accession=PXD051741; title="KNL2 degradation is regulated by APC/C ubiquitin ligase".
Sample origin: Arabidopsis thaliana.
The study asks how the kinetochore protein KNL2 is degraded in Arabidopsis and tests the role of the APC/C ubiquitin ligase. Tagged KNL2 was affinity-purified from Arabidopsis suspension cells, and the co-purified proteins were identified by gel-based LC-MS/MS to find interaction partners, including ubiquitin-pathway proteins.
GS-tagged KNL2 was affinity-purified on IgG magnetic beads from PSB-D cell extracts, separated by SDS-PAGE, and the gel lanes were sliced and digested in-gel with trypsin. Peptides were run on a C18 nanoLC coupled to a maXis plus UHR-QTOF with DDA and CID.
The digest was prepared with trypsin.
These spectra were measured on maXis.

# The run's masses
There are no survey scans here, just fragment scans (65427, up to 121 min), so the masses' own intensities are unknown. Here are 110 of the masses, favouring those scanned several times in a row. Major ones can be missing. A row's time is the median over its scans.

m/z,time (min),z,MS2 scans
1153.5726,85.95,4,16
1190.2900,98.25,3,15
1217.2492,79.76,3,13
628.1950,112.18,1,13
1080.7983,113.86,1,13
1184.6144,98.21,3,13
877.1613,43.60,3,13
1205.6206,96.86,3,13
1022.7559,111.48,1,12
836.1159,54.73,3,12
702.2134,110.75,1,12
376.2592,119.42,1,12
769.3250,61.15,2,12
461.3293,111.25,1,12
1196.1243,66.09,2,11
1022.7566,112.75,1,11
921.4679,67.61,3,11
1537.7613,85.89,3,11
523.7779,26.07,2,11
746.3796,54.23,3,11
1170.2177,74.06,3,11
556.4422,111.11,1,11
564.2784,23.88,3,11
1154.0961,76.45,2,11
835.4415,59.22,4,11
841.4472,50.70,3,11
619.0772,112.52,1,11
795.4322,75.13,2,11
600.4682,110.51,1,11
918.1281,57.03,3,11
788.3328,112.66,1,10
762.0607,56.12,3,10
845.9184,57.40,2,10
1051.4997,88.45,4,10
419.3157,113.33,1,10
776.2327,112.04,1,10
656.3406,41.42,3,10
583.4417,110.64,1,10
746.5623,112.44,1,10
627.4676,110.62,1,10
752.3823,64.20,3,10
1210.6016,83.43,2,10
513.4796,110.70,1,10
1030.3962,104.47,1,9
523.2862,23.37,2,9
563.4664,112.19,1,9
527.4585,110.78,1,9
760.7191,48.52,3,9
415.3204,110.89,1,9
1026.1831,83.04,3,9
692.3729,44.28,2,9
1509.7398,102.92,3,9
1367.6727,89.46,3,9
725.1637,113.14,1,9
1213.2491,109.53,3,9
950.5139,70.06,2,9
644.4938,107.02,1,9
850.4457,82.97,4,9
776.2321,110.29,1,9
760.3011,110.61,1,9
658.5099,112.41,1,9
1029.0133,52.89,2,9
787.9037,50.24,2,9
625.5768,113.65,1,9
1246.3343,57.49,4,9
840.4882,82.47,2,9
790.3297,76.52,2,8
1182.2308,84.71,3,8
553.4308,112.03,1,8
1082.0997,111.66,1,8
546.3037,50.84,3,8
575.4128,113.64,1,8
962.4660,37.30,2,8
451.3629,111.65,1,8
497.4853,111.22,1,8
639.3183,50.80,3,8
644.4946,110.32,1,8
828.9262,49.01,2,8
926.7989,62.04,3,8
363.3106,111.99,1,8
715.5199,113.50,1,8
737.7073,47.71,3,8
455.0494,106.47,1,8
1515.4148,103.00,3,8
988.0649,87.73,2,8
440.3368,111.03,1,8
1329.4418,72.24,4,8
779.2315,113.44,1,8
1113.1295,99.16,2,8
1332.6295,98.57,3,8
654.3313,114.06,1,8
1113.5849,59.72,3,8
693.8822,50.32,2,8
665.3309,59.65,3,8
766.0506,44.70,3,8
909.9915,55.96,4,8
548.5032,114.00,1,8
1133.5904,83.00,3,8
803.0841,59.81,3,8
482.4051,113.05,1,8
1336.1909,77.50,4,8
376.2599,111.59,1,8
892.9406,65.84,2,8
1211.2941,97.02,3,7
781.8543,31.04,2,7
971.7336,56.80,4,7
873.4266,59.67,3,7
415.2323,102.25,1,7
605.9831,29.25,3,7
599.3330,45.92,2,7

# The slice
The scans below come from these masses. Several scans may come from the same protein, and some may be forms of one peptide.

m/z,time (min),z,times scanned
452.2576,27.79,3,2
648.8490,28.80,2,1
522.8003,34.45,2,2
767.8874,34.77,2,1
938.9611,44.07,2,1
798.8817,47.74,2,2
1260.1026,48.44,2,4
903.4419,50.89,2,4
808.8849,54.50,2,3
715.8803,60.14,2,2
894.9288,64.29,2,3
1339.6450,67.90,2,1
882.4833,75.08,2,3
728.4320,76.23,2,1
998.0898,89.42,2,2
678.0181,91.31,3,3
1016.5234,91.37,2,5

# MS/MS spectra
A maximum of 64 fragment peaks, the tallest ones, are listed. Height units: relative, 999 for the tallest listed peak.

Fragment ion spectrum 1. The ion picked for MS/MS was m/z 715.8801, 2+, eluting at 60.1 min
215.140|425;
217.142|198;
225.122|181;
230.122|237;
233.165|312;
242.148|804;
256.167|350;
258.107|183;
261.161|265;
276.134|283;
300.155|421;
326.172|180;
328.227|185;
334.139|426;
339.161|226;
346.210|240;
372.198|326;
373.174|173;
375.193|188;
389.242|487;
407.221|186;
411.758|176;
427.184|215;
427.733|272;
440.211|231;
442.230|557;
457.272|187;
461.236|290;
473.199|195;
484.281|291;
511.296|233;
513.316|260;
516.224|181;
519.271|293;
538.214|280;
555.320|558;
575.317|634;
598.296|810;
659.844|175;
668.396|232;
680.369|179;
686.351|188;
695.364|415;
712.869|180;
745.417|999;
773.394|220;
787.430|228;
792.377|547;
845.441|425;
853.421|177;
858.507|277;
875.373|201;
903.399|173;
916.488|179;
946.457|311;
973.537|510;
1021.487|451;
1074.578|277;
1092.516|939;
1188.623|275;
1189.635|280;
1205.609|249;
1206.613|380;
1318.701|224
What each peak is: y3+ +LEK (389.242), y4+ +W (575.317), y6+ +GL (745.417), y7+ +L (858.507), y8+ +D (973.537), y9+ +T (1074.578), y10+ +N (1188.623), b2-H2O+ (225.122), b3-H2O+ (339.161), b4-H2O+ (440.211), a2+ (215.140), y10+ M+1 (1189.635)
Match: EINTDLGLWLEK
Match confidence: confident
Next best: -
From: Protein NETWORKED 2D (NET2D, F4IJK1)
Probable second peptide in the scan: GALFADLAALLATQGHHDQAK [z=3] - b3+ (242.148), y3+ (346.210), y4+ (461.236), y5+ (598.296), y7+ (792.377), y10+ (1092.516)

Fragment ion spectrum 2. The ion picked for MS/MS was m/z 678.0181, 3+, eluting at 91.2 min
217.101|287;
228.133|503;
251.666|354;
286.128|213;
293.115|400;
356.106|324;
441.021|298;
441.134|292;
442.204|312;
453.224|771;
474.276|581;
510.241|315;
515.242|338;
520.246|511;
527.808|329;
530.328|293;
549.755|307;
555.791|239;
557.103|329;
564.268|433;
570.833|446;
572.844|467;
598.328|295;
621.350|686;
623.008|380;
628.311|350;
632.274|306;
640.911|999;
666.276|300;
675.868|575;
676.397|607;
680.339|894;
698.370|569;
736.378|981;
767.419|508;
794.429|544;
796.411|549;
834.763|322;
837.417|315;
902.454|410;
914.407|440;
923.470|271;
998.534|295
What each peak is: y3+ +WLR (474.276), y4+ +F (621.350), y5+ +D (736.378), b2+ +LN (228.133), b6+ (698.370), y13-H2O++ (837.417), b7-NH3+ (794.429), b8-NH3+ (923.470)
Match: LNIDELLEENLDFWLR
Match confidence: fairly confident
Next best: -
From: Protein NETWORKED 2D (NET2D, F4IJK1)

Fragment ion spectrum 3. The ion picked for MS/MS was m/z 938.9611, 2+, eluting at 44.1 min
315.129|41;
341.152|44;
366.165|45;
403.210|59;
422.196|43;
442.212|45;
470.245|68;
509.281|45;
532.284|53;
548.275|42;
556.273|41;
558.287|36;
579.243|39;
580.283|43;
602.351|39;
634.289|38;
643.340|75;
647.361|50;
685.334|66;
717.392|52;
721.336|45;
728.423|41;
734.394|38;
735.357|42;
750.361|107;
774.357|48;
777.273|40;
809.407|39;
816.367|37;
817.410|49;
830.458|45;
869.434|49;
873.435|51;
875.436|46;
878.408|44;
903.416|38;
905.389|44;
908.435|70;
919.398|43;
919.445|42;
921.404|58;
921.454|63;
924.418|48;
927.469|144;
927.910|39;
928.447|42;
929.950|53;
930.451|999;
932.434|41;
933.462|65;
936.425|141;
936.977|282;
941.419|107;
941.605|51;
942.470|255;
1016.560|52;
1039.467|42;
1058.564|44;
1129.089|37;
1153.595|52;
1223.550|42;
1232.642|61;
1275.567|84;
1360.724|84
What each peak is: y5+ (602.351), y7+ +LD (830.458), y9+ +SV (1016.560), y11+ +TD (1232.642), y12+ +K (1360.724), y15++ +ASD (817.410), b3+ +QDA (315.129), b12+ (1275.567), p-H2O++ (929.950), p-NH3++ (930.451)
Match: QDASDKTDSVLDNVLEK
Match confidence: confident
Next best: -
From: a variant or close relative of Protein NETWORKED 2D (NET2D, F4IJK1)

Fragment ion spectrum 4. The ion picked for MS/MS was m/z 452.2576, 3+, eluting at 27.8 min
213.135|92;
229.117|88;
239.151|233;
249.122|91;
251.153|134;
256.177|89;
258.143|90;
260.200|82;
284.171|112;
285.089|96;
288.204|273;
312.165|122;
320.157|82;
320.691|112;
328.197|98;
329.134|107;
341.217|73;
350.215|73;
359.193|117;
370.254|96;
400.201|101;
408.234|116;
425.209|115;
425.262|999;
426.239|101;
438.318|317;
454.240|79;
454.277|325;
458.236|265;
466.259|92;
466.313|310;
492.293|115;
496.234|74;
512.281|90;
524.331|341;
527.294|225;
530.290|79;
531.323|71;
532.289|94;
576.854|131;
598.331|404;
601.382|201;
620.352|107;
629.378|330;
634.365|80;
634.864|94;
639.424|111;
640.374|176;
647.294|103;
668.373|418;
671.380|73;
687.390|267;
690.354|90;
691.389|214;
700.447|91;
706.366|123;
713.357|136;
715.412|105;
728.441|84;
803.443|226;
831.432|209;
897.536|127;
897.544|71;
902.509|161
What each peak is: y2+ +LR (288.204), y3+ +H (425.262), y3++ (213.135), y4+ +V (524.331), y5+ +Y (687.390), y7+ +PL (897.536), y9++ +VR (576.854), y10++ +D (634.365), b4+ (458.236), b6+ +PL (668.373), b7+ +Y (831.432), y3-NH3+ (408.234), a6+ (640.374), a7+ (803.443), int YVH (400.201), int VRPL (466.313), y10++ M+1 (634.864)
Match: SDVRPLYVHLR
Match confidence: confident
Next best: -
From: Protein NETWORKED 2D (NET2D, F4IJK1)

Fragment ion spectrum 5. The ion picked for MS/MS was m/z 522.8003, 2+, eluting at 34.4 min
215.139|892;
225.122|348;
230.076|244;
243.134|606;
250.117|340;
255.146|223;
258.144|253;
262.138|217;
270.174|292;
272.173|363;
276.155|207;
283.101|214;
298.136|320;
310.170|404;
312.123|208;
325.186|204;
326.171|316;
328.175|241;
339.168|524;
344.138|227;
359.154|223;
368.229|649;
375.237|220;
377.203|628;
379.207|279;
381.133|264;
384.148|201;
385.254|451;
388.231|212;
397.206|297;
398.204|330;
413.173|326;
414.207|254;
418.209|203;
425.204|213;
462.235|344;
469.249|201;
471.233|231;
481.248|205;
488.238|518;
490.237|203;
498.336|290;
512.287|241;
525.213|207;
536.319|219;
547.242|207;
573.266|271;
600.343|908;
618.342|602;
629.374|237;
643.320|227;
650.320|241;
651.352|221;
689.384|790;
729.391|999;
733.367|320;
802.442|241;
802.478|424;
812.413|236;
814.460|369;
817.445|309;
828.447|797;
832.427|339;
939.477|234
What each peak is: y2+ +EK (276.155), y3+ +T (377.203), y5+ +LQ (618.342), y6+ +A (689.384), y7+ +L (802.478), b2+ +EI (243.134), y2-H2O+ (258.144), y4-NH3+ (488.238), y5-H2O+ (600.343), b2-H2O+ (225.122), a2+ (215.139), int QTE (359.154)
Match: EILALQTEK
Match confidence: confident
Next best: -
From: Protein NETWORKED 2D (NET2D, F4IJK1)

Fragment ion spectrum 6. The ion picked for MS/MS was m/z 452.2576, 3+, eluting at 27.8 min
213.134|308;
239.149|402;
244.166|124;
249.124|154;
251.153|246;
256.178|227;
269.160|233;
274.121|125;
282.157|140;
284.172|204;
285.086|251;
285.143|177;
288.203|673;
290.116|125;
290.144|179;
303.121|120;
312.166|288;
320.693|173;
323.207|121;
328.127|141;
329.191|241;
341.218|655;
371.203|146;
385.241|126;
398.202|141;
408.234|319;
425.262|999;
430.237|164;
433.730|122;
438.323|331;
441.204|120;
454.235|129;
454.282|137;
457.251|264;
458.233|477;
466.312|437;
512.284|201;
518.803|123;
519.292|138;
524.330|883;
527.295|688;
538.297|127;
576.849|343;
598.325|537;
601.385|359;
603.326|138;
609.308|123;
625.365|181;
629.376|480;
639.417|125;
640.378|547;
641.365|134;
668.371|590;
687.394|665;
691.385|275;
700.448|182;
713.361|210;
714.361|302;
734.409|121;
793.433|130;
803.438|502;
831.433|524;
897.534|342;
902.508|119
Same precursor as scan 4 and at about the same time. Recurring here: scan 4's b7+, y2+, y3+, y3++, y4+, y5+, y7+ and y9++.
What each peak is: y2+ +LR (288.203), y3+ +H (425.262), y3++ (213.134), y4+ +V (524.330), y5+ +Y (687.394), y7+ +PL (897.534), y9++ +VR (576.849), b4+ (458.233), b6+ +PL (668.371), b7+ +Y (831.433), y3-NH3+ (408.234), y8-NH3++ (518.803), y10-H2O++ (625.365), b4-NH3+ (441.204), a4+ (430.237), a6+ (640.378), a7+ (803.438), int DVR (371.203), int VRPL (466.312)
Match: SDVRPLYVHLR
Match confidence: confident
Next best: -
From: Protein NETWORKED 2D (NET2D, F4IJK1)

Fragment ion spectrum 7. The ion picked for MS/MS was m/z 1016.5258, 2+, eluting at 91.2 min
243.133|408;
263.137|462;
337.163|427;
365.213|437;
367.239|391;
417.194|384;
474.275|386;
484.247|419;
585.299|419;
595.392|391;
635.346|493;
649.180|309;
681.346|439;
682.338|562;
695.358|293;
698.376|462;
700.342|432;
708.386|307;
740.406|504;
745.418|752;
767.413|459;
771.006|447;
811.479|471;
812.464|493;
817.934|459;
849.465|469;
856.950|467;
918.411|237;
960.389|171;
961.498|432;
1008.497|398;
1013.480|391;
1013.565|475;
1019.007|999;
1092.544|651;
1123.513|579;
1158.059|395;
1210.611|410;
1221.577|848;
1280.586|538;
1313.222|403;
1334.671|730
What each peak is: y3+ +WLR (474.275), y6+ +LDF (849.465), y8+ +EN (1092.544), y9+ +E (1221.577), y10+ +L (1334.671), b5+ (585.299), b6+ +L (698.376), b6-NH3+ (681.346)
Match: LNIDELLEENLDFWLR
Match confidence: fairly confident
Next best: -
From: Protein NETWORKED 2D (NET2D, F4IJK1)

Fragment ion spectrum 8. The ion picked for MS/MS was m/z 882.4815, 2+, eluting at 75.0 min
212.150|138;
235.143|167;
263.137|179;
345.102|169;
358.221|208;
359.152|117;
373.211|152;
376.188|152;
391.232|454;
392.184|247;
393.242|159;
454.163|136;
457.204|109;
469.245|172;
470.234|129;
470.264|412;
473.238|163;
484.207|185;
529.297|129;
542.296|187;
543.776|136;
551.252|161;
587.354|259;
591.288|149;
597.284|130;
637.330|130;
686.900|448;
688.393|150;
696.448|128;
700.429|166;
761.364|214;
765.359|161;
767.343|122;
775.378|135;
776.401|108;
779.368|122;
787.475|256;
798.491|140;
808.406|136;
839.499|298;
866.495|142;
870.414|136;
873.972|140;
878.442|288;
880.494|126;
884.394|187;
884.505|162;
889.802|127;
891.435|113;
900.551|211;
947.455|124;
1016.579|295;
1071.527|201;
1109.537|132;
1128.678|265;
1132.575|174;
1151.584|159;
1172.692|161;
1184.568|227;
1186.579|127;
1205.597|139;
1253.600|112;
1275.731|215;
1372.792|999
What each peak is: y3+ +PFK (391.232), y5+ +PV (587.354), y6+ +L (700.429), y7+ +S (787.475), y8+ +L (900.551), y10+ +LD (1128.678), y11+ +F (1275.731), y12+ +P (1372.792), y12++ (686.900), b2+ +VY (263.137), b3+ +E (392.184), a2+ (235.143), p-NH3++ (873.972), int FLD (376.188), int PFLD (473.238)
Match: VYEPFLDLSLPVPFK
Match confidence: confident
Next best: -
From: Ubiquitin carboxyl-terminal hydrolase 2 (UBP2, Q8W4N3)

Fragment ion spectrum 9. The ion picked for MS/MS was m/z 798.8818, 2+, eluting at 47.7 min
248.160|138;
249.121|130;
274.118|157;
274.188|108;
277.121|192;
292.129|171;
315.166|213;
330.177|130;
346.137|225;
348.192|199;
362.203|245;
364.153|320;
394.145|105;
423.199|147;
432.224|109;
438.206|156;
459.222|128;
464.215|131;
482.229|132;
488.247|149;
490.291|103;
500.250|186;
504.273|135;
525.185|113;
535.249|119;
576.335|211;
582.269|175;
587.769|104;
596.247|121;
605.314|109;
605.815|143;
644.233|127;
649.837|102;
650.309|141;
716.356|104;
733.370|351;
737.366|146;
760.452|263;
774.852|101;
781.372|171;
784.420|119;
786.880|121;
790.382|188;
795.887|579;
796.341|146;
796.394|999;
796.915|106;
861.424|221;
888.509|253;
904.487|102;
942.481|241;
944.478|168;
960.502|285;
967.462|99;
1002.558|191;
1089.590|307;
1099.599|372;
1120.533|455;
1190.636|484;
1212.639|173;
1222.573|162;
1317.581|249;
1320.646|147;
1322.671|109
What each peak is: y2+ +TK (248.160), y4+ +EI (490.291), y5+ +D (605.314), y6+ +Q (733.370), y8+ +NI (960.502), y9+ +C[Carbamidomethyl] (1120.533), y11+ +SL (1320.646), b2+ +FE (277.121), b3+ +S (364.153), y6-NH3+ (716.356), y8-H2O+ (942.481), b3-H2O+ (346.137), b4-H2O+ (459.222), a2+ (249.121), p-NH3++ (790.382)
Match: FESLC[Carbamidomethyl]NIQDEITK
Match confidence: confident
Next best: -
From: Protein NETWORKED 2D (NET2D, F4IJK1)
Probable second peptide in the scan: GSFITSNGALATLSGAK [z=2] - b3+ (292.129), y4+ (362.203), y6+ (576.335), y11+ (1002.558), y12+ (1089.590), y13+ (1190.636)

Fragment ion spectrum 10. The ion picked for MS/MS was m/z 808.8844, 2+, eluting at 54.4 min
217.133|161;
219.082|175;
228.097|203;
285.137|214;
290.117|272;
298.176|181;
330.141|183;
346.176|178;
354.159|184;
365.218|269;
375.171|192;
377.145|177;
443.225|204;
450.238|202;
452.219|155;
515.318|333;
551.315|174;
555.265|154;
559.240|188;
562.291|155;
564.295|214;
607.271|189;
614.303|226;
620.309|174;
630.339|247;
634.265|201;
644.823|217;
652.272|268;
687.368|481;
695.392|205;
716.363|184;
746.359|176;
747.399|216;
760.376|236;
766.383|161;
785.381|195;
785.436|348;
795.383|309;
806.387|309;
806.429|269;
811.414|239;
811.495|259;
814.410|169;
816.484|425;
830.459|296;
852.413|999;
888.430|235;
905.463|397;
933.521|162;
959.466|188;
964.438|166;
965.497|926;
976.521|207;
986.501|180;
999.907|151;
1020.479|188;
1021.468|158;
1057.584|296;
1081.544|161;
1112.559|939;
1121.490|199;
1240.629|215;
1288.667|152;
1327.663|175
What each peak is: y3+ +FAK (365.218), y5+ +SV (551.315), y7+ +DE (795.383), y8+ +G (852.413), y9+ +L (965.497), y10+ +F (1112.559), y11+ +Q (1240.629), y12+ +S (1327.663), b2+ +SM (219.082), b3+ +A (290.117), b4+ +S (377.145), b6+ +QF (652.272), b6-H2O+ (634.265)
Match: SMASQFLGDESVFAK
Match confidence: confident
Next best: -
From: Protein NETWORKED 2D (NET2D, F4IJK1)

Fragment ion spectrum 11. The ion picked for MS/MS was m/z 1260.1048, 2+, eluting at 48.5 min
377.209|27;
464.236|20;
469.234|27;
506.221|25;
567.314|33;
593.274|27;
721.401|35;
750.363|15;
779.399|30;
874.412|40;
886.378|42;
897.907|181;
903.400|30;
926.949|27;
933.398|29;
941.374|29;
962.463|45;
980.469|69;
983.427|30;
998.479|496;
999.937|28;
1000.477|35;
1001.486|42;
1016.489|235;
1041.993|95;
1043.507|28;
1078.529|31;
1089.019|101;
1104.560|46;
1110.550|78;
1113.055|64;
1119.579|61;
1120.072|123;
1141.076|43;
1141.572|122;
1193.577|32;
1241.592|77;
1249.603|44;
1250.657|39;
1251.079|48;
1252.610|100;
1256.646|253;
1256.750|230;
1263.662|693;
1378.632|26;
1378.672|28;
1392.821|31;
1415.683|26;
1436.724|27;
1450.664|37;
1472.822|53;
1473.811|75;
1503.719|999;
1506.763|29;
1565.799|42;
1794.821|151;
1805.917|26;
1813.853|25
What each peak is: y3+ +TEK (377.209), y4+ +S (464.236), y5+ +E (593.274), y10+ (1104.560), y14+ (1503.719), b9+ (903.400), b10+ +I (1016.489), b14+ (1415.683), b18+ (1813.853), b9-NH3+ (886.378), b10-H2O+ (998.479), p-H2O++ (1251.079)
Match: NATIAEDSTIPSTNPDSVLESTEK
Match confidence: fairly confident
Next best: -
From: a variant or close relative of Protein NETWORKED 2D (NET2D, F4IJK1)

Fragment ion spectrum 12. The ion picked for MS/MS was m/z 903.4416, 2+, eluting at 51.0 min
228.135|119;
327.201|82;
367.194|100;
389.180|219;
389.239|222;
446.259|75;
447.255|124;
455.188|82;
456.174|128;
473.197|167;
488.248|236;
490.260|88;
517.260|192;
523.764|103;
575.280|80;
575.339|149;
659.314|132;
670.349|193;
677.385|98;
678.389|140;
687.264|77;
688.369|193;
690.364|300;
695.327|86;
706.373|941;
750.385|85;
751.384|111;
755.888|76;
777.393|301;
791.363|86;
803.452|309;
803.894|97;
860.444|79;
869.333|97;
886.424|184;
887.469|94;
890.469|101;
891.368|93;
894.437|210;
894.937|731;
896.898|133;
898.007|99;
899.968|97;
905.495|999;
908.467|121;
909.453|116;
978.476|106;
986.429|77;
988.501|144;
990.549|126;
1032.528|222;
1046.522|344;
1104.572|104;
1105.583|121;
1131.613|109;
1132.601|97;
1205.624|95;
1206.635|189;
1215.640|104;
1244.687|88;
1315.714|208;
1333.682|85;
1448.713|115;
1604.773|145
What each peak is: y3+ +LEK (389.239), y5+ +SV (575.339), y6+ +D (690.364), y7+ +I (803.452), y10+ +DSV (1104.572), y11+ +T (1205.624), y12+ +Q (1333.682), y13+ +D (1448.713), y15++ +AS (803.894), b5+ (473.197), b5-H2O+ (455.188), b5-NH3+ (456.174), p-H2O++ (894.437), p-NH3++ (894.937), y10+ M+1 (1105.583)
Match: QAASDQTDSVIDSVLEK
Match confidence: tentative
Next best: QAASDQTDSVLDSVLEK [tentative]
From: Protein NETWORKED 2D (NET2D, F4IJK1)

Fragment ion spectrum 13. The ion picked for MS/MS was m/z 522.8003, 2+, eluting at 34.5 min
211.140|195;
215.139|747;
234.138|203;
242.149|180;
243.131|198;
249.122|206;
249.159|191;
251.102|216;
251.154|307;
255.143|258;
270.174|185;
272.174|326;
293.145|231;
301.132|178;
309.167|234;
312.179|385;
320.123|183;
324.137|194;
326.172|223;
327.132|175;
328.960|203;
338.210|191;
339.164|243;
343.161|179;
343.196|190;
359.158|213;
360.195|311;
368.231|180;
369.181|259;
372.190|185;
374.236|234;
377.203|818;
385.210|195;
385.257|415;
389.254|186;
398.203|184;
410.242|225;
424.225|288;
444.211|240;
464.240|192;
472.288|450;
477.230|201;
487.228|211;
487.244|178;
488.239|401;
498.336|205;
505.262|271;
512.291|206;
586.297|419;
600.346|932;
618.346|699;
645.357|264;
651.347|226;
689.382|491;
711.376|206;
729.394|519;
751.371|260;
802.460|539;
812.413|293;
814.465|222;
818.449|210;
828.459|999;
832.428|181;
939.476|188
The same precursor as scan 5 and at about the same time. Recurring here: that scan's b2+, y3+, y5+, y6+ and y7+.
What each peak is: y3+ +TEK (377.203), y4+ +Q (505.262), y5+ +L (618.346), y6+ +A (689.382), y7+ +L (802.460), b2+ +EI (243.131), y4-H2O+ (487.244), y4-NH3+ (488.239), b3-H2O+ (338.210), a2+ (215.139), int LQT (343.196), int QTE (359.158)
Match: EILALQTEK
Match confidence: confident
Next best: -
From: Protein NETWORKED 2D (NET2D, F4IJK1)

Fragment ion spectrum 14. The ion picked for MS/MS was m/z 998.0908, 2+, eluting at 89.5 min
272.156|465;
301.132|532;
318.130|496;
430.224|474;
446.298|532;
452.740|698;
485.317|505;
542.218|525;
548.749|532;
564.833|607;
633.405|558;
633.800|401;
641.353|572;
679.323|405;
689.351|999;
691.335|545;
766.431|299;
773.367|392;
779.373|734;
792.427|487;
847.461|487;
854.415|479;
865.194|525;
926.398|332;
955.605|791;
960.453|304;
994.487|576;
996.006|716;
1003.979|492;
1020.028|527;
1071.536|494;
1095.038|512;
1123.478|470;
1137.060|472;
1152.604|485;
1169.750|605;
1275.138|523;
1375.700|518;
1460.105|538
What each peak is: y4+ (446.298), y9+ (955.605), y11+ +LT (1169.750), b6+ (641.353)
Match: GLLDLEGQLTPILVSLVSK
Match confidence: tentative
Next best: -
From: Inositol hexakisphosphate and diphosphoinositol-pentakisphosphate kinase VIP1 (VIP1, F4J8C6) (or a close relative), if the peptide is right

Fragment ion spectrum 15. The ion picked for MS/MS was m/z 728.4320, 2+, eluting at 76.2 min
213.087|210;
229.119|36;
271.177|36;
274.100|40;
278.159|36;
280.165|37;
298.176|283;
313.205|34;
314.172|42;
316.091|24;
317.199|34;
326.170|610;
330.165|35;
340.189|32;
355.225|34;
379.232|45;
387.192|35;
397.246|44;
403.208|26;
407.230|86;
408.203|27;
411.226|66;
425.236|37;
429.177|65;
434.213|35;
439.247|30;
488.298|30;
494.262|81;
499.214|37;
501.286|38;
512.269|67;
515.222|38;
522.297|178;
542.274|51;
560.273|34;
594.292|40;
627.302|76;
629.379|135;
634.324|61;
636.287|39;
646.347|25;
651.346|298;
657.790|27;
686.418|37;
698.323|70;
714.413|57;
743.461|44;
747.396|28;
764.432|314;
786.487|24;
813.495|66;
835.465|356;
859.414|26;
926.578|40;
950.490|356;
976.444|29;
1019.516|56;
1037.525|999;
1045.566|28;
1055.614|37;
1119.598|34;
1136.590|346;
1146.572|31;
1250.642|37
What each peak is: y5+ (629.379), y7+ +AL (813.495), y8+ +I (926.578), y9+ +E (1055.614), b7+ (714.413), b5-H2O+ (512.269)
Match: SSLLEIALPFIPR
Match confidence: fairly confident
Next best: -
From: Lysine-specific demethylase REF6 (REF6, Q9STM3)

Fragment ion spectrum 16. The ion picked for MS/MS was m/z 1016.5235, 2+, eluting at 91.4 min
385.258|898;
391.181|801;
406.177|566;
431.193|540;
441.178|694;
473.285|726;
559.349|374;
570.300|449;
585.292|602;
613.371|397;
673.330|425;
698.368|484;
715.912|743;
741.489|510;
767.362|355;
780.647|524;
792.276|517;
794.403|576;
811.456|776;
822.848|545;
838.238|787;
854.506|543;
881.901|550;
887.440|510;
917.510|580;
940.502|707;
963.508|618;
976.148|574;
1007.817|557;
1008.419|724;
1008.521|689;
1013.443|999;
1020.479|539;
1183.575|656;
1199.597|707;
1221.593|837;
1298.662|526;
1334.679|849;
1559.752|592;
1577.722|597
Same precursor as scan 7 and at about the same time. Shared peaks include that scan's b5+, b6+, y9+ and y10+.
What each peak is: y7+ (963.508), y9+ +EE (1221.593), y10+ +L (1334.679), b5+ (585.292), b6+ +L (698.368), b7+ +L (811.456), b8+ +E (940.502), b10+ +EN (1183.575)
Match: LNIDELLEENLDFWLR
Match confidence: fairly confident
Next best: -
From: Protein NETWORKED 2D (NET2D, F4IJK1)

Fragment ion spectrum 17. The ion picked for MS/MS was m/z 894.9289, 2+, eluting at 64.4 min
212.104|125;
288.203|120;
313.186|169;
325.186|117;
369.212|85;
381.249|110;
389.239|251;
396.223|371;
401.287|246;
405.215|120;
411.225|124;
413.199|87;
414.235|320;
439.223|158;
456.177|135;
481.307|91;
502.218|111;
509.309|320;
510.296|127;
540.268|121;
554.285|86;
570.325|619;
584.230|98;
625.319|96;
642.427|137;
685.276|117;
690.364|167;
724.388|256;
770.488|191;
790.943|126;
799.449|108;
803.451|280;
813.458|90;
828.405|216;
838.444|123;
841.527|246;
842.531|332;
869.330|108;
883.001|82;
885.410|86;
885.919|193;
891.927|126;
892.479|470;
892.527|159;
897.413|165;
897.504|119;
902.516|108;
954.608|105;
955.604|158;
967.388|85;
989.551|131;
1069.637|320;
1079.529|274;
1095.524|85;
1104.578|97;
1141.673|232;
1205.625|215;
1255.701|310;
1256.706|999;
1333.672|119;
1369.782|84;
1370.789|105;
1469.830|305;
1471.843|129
What each peak is: y3+ +LEK (389.239), y6+ +DSV (690.364), y7+ +I (803.451), y8+ +V (902.516), y9+ +S (989.551), y10+ +D (1104.578), y11+ +T (1205.625), y12+ +Q (1333.672), b5+ (456.177), b6+ +Q (584.230), b7+ +T (685.276), b9-H2O+ (869.330), p-H2O++ (885.919)
Match: [Gln->pyro-Glu]-QAASDQTDSVIDSVLEK
Match confidence: tentative
Next best: [Gln->pyro-Glu]-QAASDQTDSVLDSVLEK [tentative]
From: Protein NETWORKED 2D (NET2D, F4IJK1)

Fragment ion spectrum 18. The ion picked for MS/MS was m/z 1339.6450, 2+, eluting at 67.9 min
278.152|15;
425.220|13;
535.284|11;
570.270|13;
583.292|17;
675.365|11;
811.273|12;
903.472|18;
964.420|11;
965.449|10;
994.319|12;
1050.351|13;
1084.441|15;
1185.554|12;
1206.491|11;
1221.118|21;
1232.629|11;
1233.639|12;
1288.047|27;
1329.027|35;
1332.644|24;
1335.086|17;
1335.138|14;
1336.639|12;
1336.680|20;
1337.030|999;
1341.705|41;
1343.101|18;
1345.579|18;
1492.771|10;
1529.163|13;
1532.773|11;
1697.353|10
What each peak is: y6+ (675.365), y8+ +DL (903.472), y11+ +SIE (1232.629), y11+ M+1 (1233.639)
Match: FSTAFGQIQSYDTSIEDLQAEISK
Match confidence: tentative
Next best: -
From: Protein NETWORKED 2D (NET2D, F4IJK1), if the peptide is right

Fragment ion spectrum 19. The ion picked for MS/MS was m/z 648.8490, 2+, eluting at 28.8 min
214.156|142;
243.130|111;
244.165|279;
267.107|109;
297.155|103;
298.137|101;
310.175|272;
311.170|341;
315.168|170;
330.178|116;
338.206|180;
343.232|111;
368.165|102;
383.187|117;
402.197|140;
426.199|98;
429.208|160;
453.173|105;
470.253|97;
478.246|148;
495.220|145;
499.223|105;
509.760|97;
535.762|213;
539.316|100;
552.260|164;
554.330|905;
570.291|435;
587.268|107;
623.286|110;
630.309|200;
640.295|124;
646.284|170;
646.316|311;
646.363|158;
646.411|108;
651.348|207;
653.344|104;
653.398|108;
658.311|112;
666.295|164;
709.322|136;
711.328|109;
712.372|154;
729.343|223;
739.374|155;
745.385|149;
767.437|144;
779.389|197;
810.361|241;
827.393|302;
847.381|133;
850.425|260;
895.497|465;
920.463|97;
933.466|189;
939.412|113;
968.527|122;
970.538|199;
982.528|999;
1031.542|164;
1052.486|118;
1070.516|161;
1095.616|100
What each peak is: y2+ +PK (244.165), y3+ +V (343.232), y5+ +PN (554.330), y6+ +V (653.398), y7+ +N (767.437), y9+ +GA (895.497), y10+ +S (982.528), y11+ +I (1095.616), b3+ +SNI (315.168), b4+ +S (402.197), b3-H2O+ (297.155), b3-NH3+ (298.137), int NVP (311.170)
Match: SNISGANVPNVPK
Match confidence: confident
Next best: -
From: Protein NETWORKED 2D (NET2D, F4IJK1)
Probable second peptide in the scan: DLDKDAAPYYK [z=2] - y2+ (310.175), y4+ (570.291), b5+ (587.268), b7+ (729.343), y7+ (827.393), y9+ (1070.516)

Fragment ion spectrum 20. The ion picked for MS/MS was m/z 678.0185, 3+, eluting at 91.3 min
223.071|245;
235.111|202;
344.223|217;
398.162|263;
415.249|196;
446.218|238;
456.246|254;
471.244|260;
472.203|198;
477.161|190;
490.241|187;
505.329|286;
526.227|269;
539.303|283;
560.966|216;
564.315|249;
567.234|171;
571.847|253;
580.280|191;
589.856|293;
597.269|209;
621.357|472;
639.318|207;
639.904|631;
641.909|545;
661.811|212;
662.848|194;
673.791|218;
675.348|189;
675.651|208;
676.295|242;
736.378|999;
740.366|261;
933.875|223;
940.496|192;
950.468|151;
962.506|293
What each peak is: y4+ (621.357), y5+ +D (736.378), b4+ (456.246), b8+ (940.496)
Match: LNIDELLEENLDFWLR
Match confidence: fairly confident
Next best: -
From: Protein NETWORKED 2D (NET2D, F4IJK1)

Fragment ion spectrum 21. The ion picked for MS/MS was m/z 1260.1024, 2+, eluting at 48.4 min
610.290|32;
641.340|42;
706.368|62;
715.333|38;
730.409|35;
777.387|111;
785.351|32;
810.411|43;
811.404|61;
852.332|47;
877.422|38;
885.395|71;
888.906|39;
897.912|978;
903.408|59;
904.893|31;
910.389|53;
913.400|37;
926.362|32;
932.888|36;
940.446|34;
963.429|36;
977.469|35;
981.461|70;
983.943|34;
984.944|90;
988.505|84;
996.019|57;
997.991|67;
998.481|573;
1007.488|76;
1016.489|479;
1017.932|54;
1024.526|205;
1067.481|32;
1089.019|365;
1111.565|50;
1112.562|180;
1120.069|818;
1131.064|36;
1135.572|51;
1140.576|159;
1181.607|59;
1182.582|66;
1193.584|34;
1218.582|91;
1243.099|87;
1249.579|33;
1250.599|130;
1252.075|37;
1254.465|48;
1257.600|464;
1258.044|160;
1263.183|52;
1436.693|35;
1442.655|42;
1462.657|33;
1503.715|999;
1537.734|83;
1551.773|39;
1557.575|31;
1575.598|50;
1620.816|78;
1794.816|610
Same precursor as scan 11 and at about the same time. The peaks in common include that scan's b9+, b10+ and y14+.
What each peak is: y6+ (706.368), y9+ +DSV (1007.488), y11+ +NP (1218.582), y14+ +PST (1503.715), b7+ (715.333), b9+ +ST (903.408), b10+ +I (1016.489), b9-H2O+ (885.395), b10-H2O+ (998.481)
Match: NATIAEDSTIPSTNPDSVLESTEK
Match confidence: fairly confident
Next best: -
From: a variant or close relative of Protein NETWORKED 2D (NET2D, F4IJK1)

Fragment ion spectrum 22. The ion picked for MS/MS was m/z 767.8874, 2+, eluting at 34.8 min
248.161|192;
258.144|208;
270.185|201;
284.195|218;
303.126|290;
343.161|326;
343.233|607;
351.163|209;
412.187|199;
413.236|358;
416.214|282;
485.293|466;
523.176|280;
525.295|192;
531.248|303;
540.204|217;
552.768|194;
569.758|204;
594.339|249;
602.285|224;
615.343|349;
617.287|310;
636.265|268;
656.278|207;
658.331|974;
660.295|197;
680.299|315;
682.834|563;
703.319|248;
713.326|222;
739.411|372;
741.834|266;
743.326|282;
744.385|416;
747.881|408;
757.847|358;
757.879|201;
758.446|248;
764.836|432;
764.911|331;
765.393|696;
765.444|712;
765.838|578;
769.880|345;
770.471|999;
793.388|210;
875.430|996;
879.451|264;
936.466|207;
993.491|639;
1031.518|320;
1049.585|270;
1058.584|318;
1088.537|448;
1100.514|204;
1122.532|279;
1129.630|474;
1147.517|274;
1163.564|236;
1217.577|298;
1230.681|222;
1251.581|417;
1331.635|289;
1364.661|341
What each peak is: y7+ (879.451), y8+ +G (936.466), y9+ +G (993.491), y10+ +E (1122.532), y11+ +E (1251.581), y12+ +L (1364.661), y12++ (682.834), b3+ +AVL (284.195), b4+ +E (413.236), b8+ (793.388), y10-H2O++ (552.768), y11-H2O++ (617.287), a8+ (765.393)
Match: AVLEEGGHFSGIYR
Match confidence: confident
Next best: -
From: Inositol hexakisphosphate and diphosphoinositol-pentakisphosphate kinase VIP1 (VIP1, F4J8C6) (or a close relative)

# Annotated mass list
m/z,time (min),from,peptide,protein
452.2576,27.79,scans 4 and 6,SDVRPLYVHLR,NET2D
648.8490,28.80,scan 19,SNISGANVPNVPK,NET2D
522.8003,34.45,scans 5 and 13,EILALQTEK,NET2D
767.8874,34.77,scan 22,AVLEEGGHFSGIYR,VIP1 (or a close relative)
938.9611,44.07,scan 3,QDASDKTDSVLDNVLEK,a variant or close relative of NET2D
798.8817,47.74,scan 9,FESLC[Carbamidomethyl]NIQDEITK,NET2D
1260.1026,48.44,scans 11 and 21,NATIAEDSTIPSTNPDSVLESTEK,a variant or close relative of NET2D
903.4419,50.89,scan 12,QAASDQTDSVIDSVLEK (I or L uncertain),NET2D
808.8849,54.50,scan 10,SMASQFLGDESVFAK,NET2D
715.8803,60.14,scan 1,EINTDLGLWLEK,NET2D
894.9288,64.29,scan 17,[Gln->pyro-Glu]-QAASDQTDSVIDSVLEK (I or L uncertain),NET2D
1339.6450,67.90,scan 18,FSTAFGQIQSYDTSIEDLQAEISK (uncertain),"NET2D, if the peptide is right"
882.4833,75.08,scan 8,VYEPFLDLSLPVPFK,UBP2
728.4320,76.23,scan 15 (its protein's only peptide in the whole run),SSLLEIALPFIPR,REF6 (rests on one peptide)
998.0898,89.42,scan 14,GLLDLEGQLTPILVSLVSK (uncertain),"VIP1 (or a close relative), if the peptide is right"
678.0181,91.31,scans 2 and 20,LNIDELLEENLDFWLR,NET2D
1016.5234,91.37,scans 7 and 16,LNIDELLEENLDFWLR,NET2D

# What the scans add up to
- Scans 1, 2, 3, 4, 5, 6, 7, 9, 10, 11, 12, 13, 16, 17, 19, 20 and 21: 10 peptides of Protein NETWORKED 2D (NET2D, F4IJK1) or of its close relatives. Scan 18 may belong here too.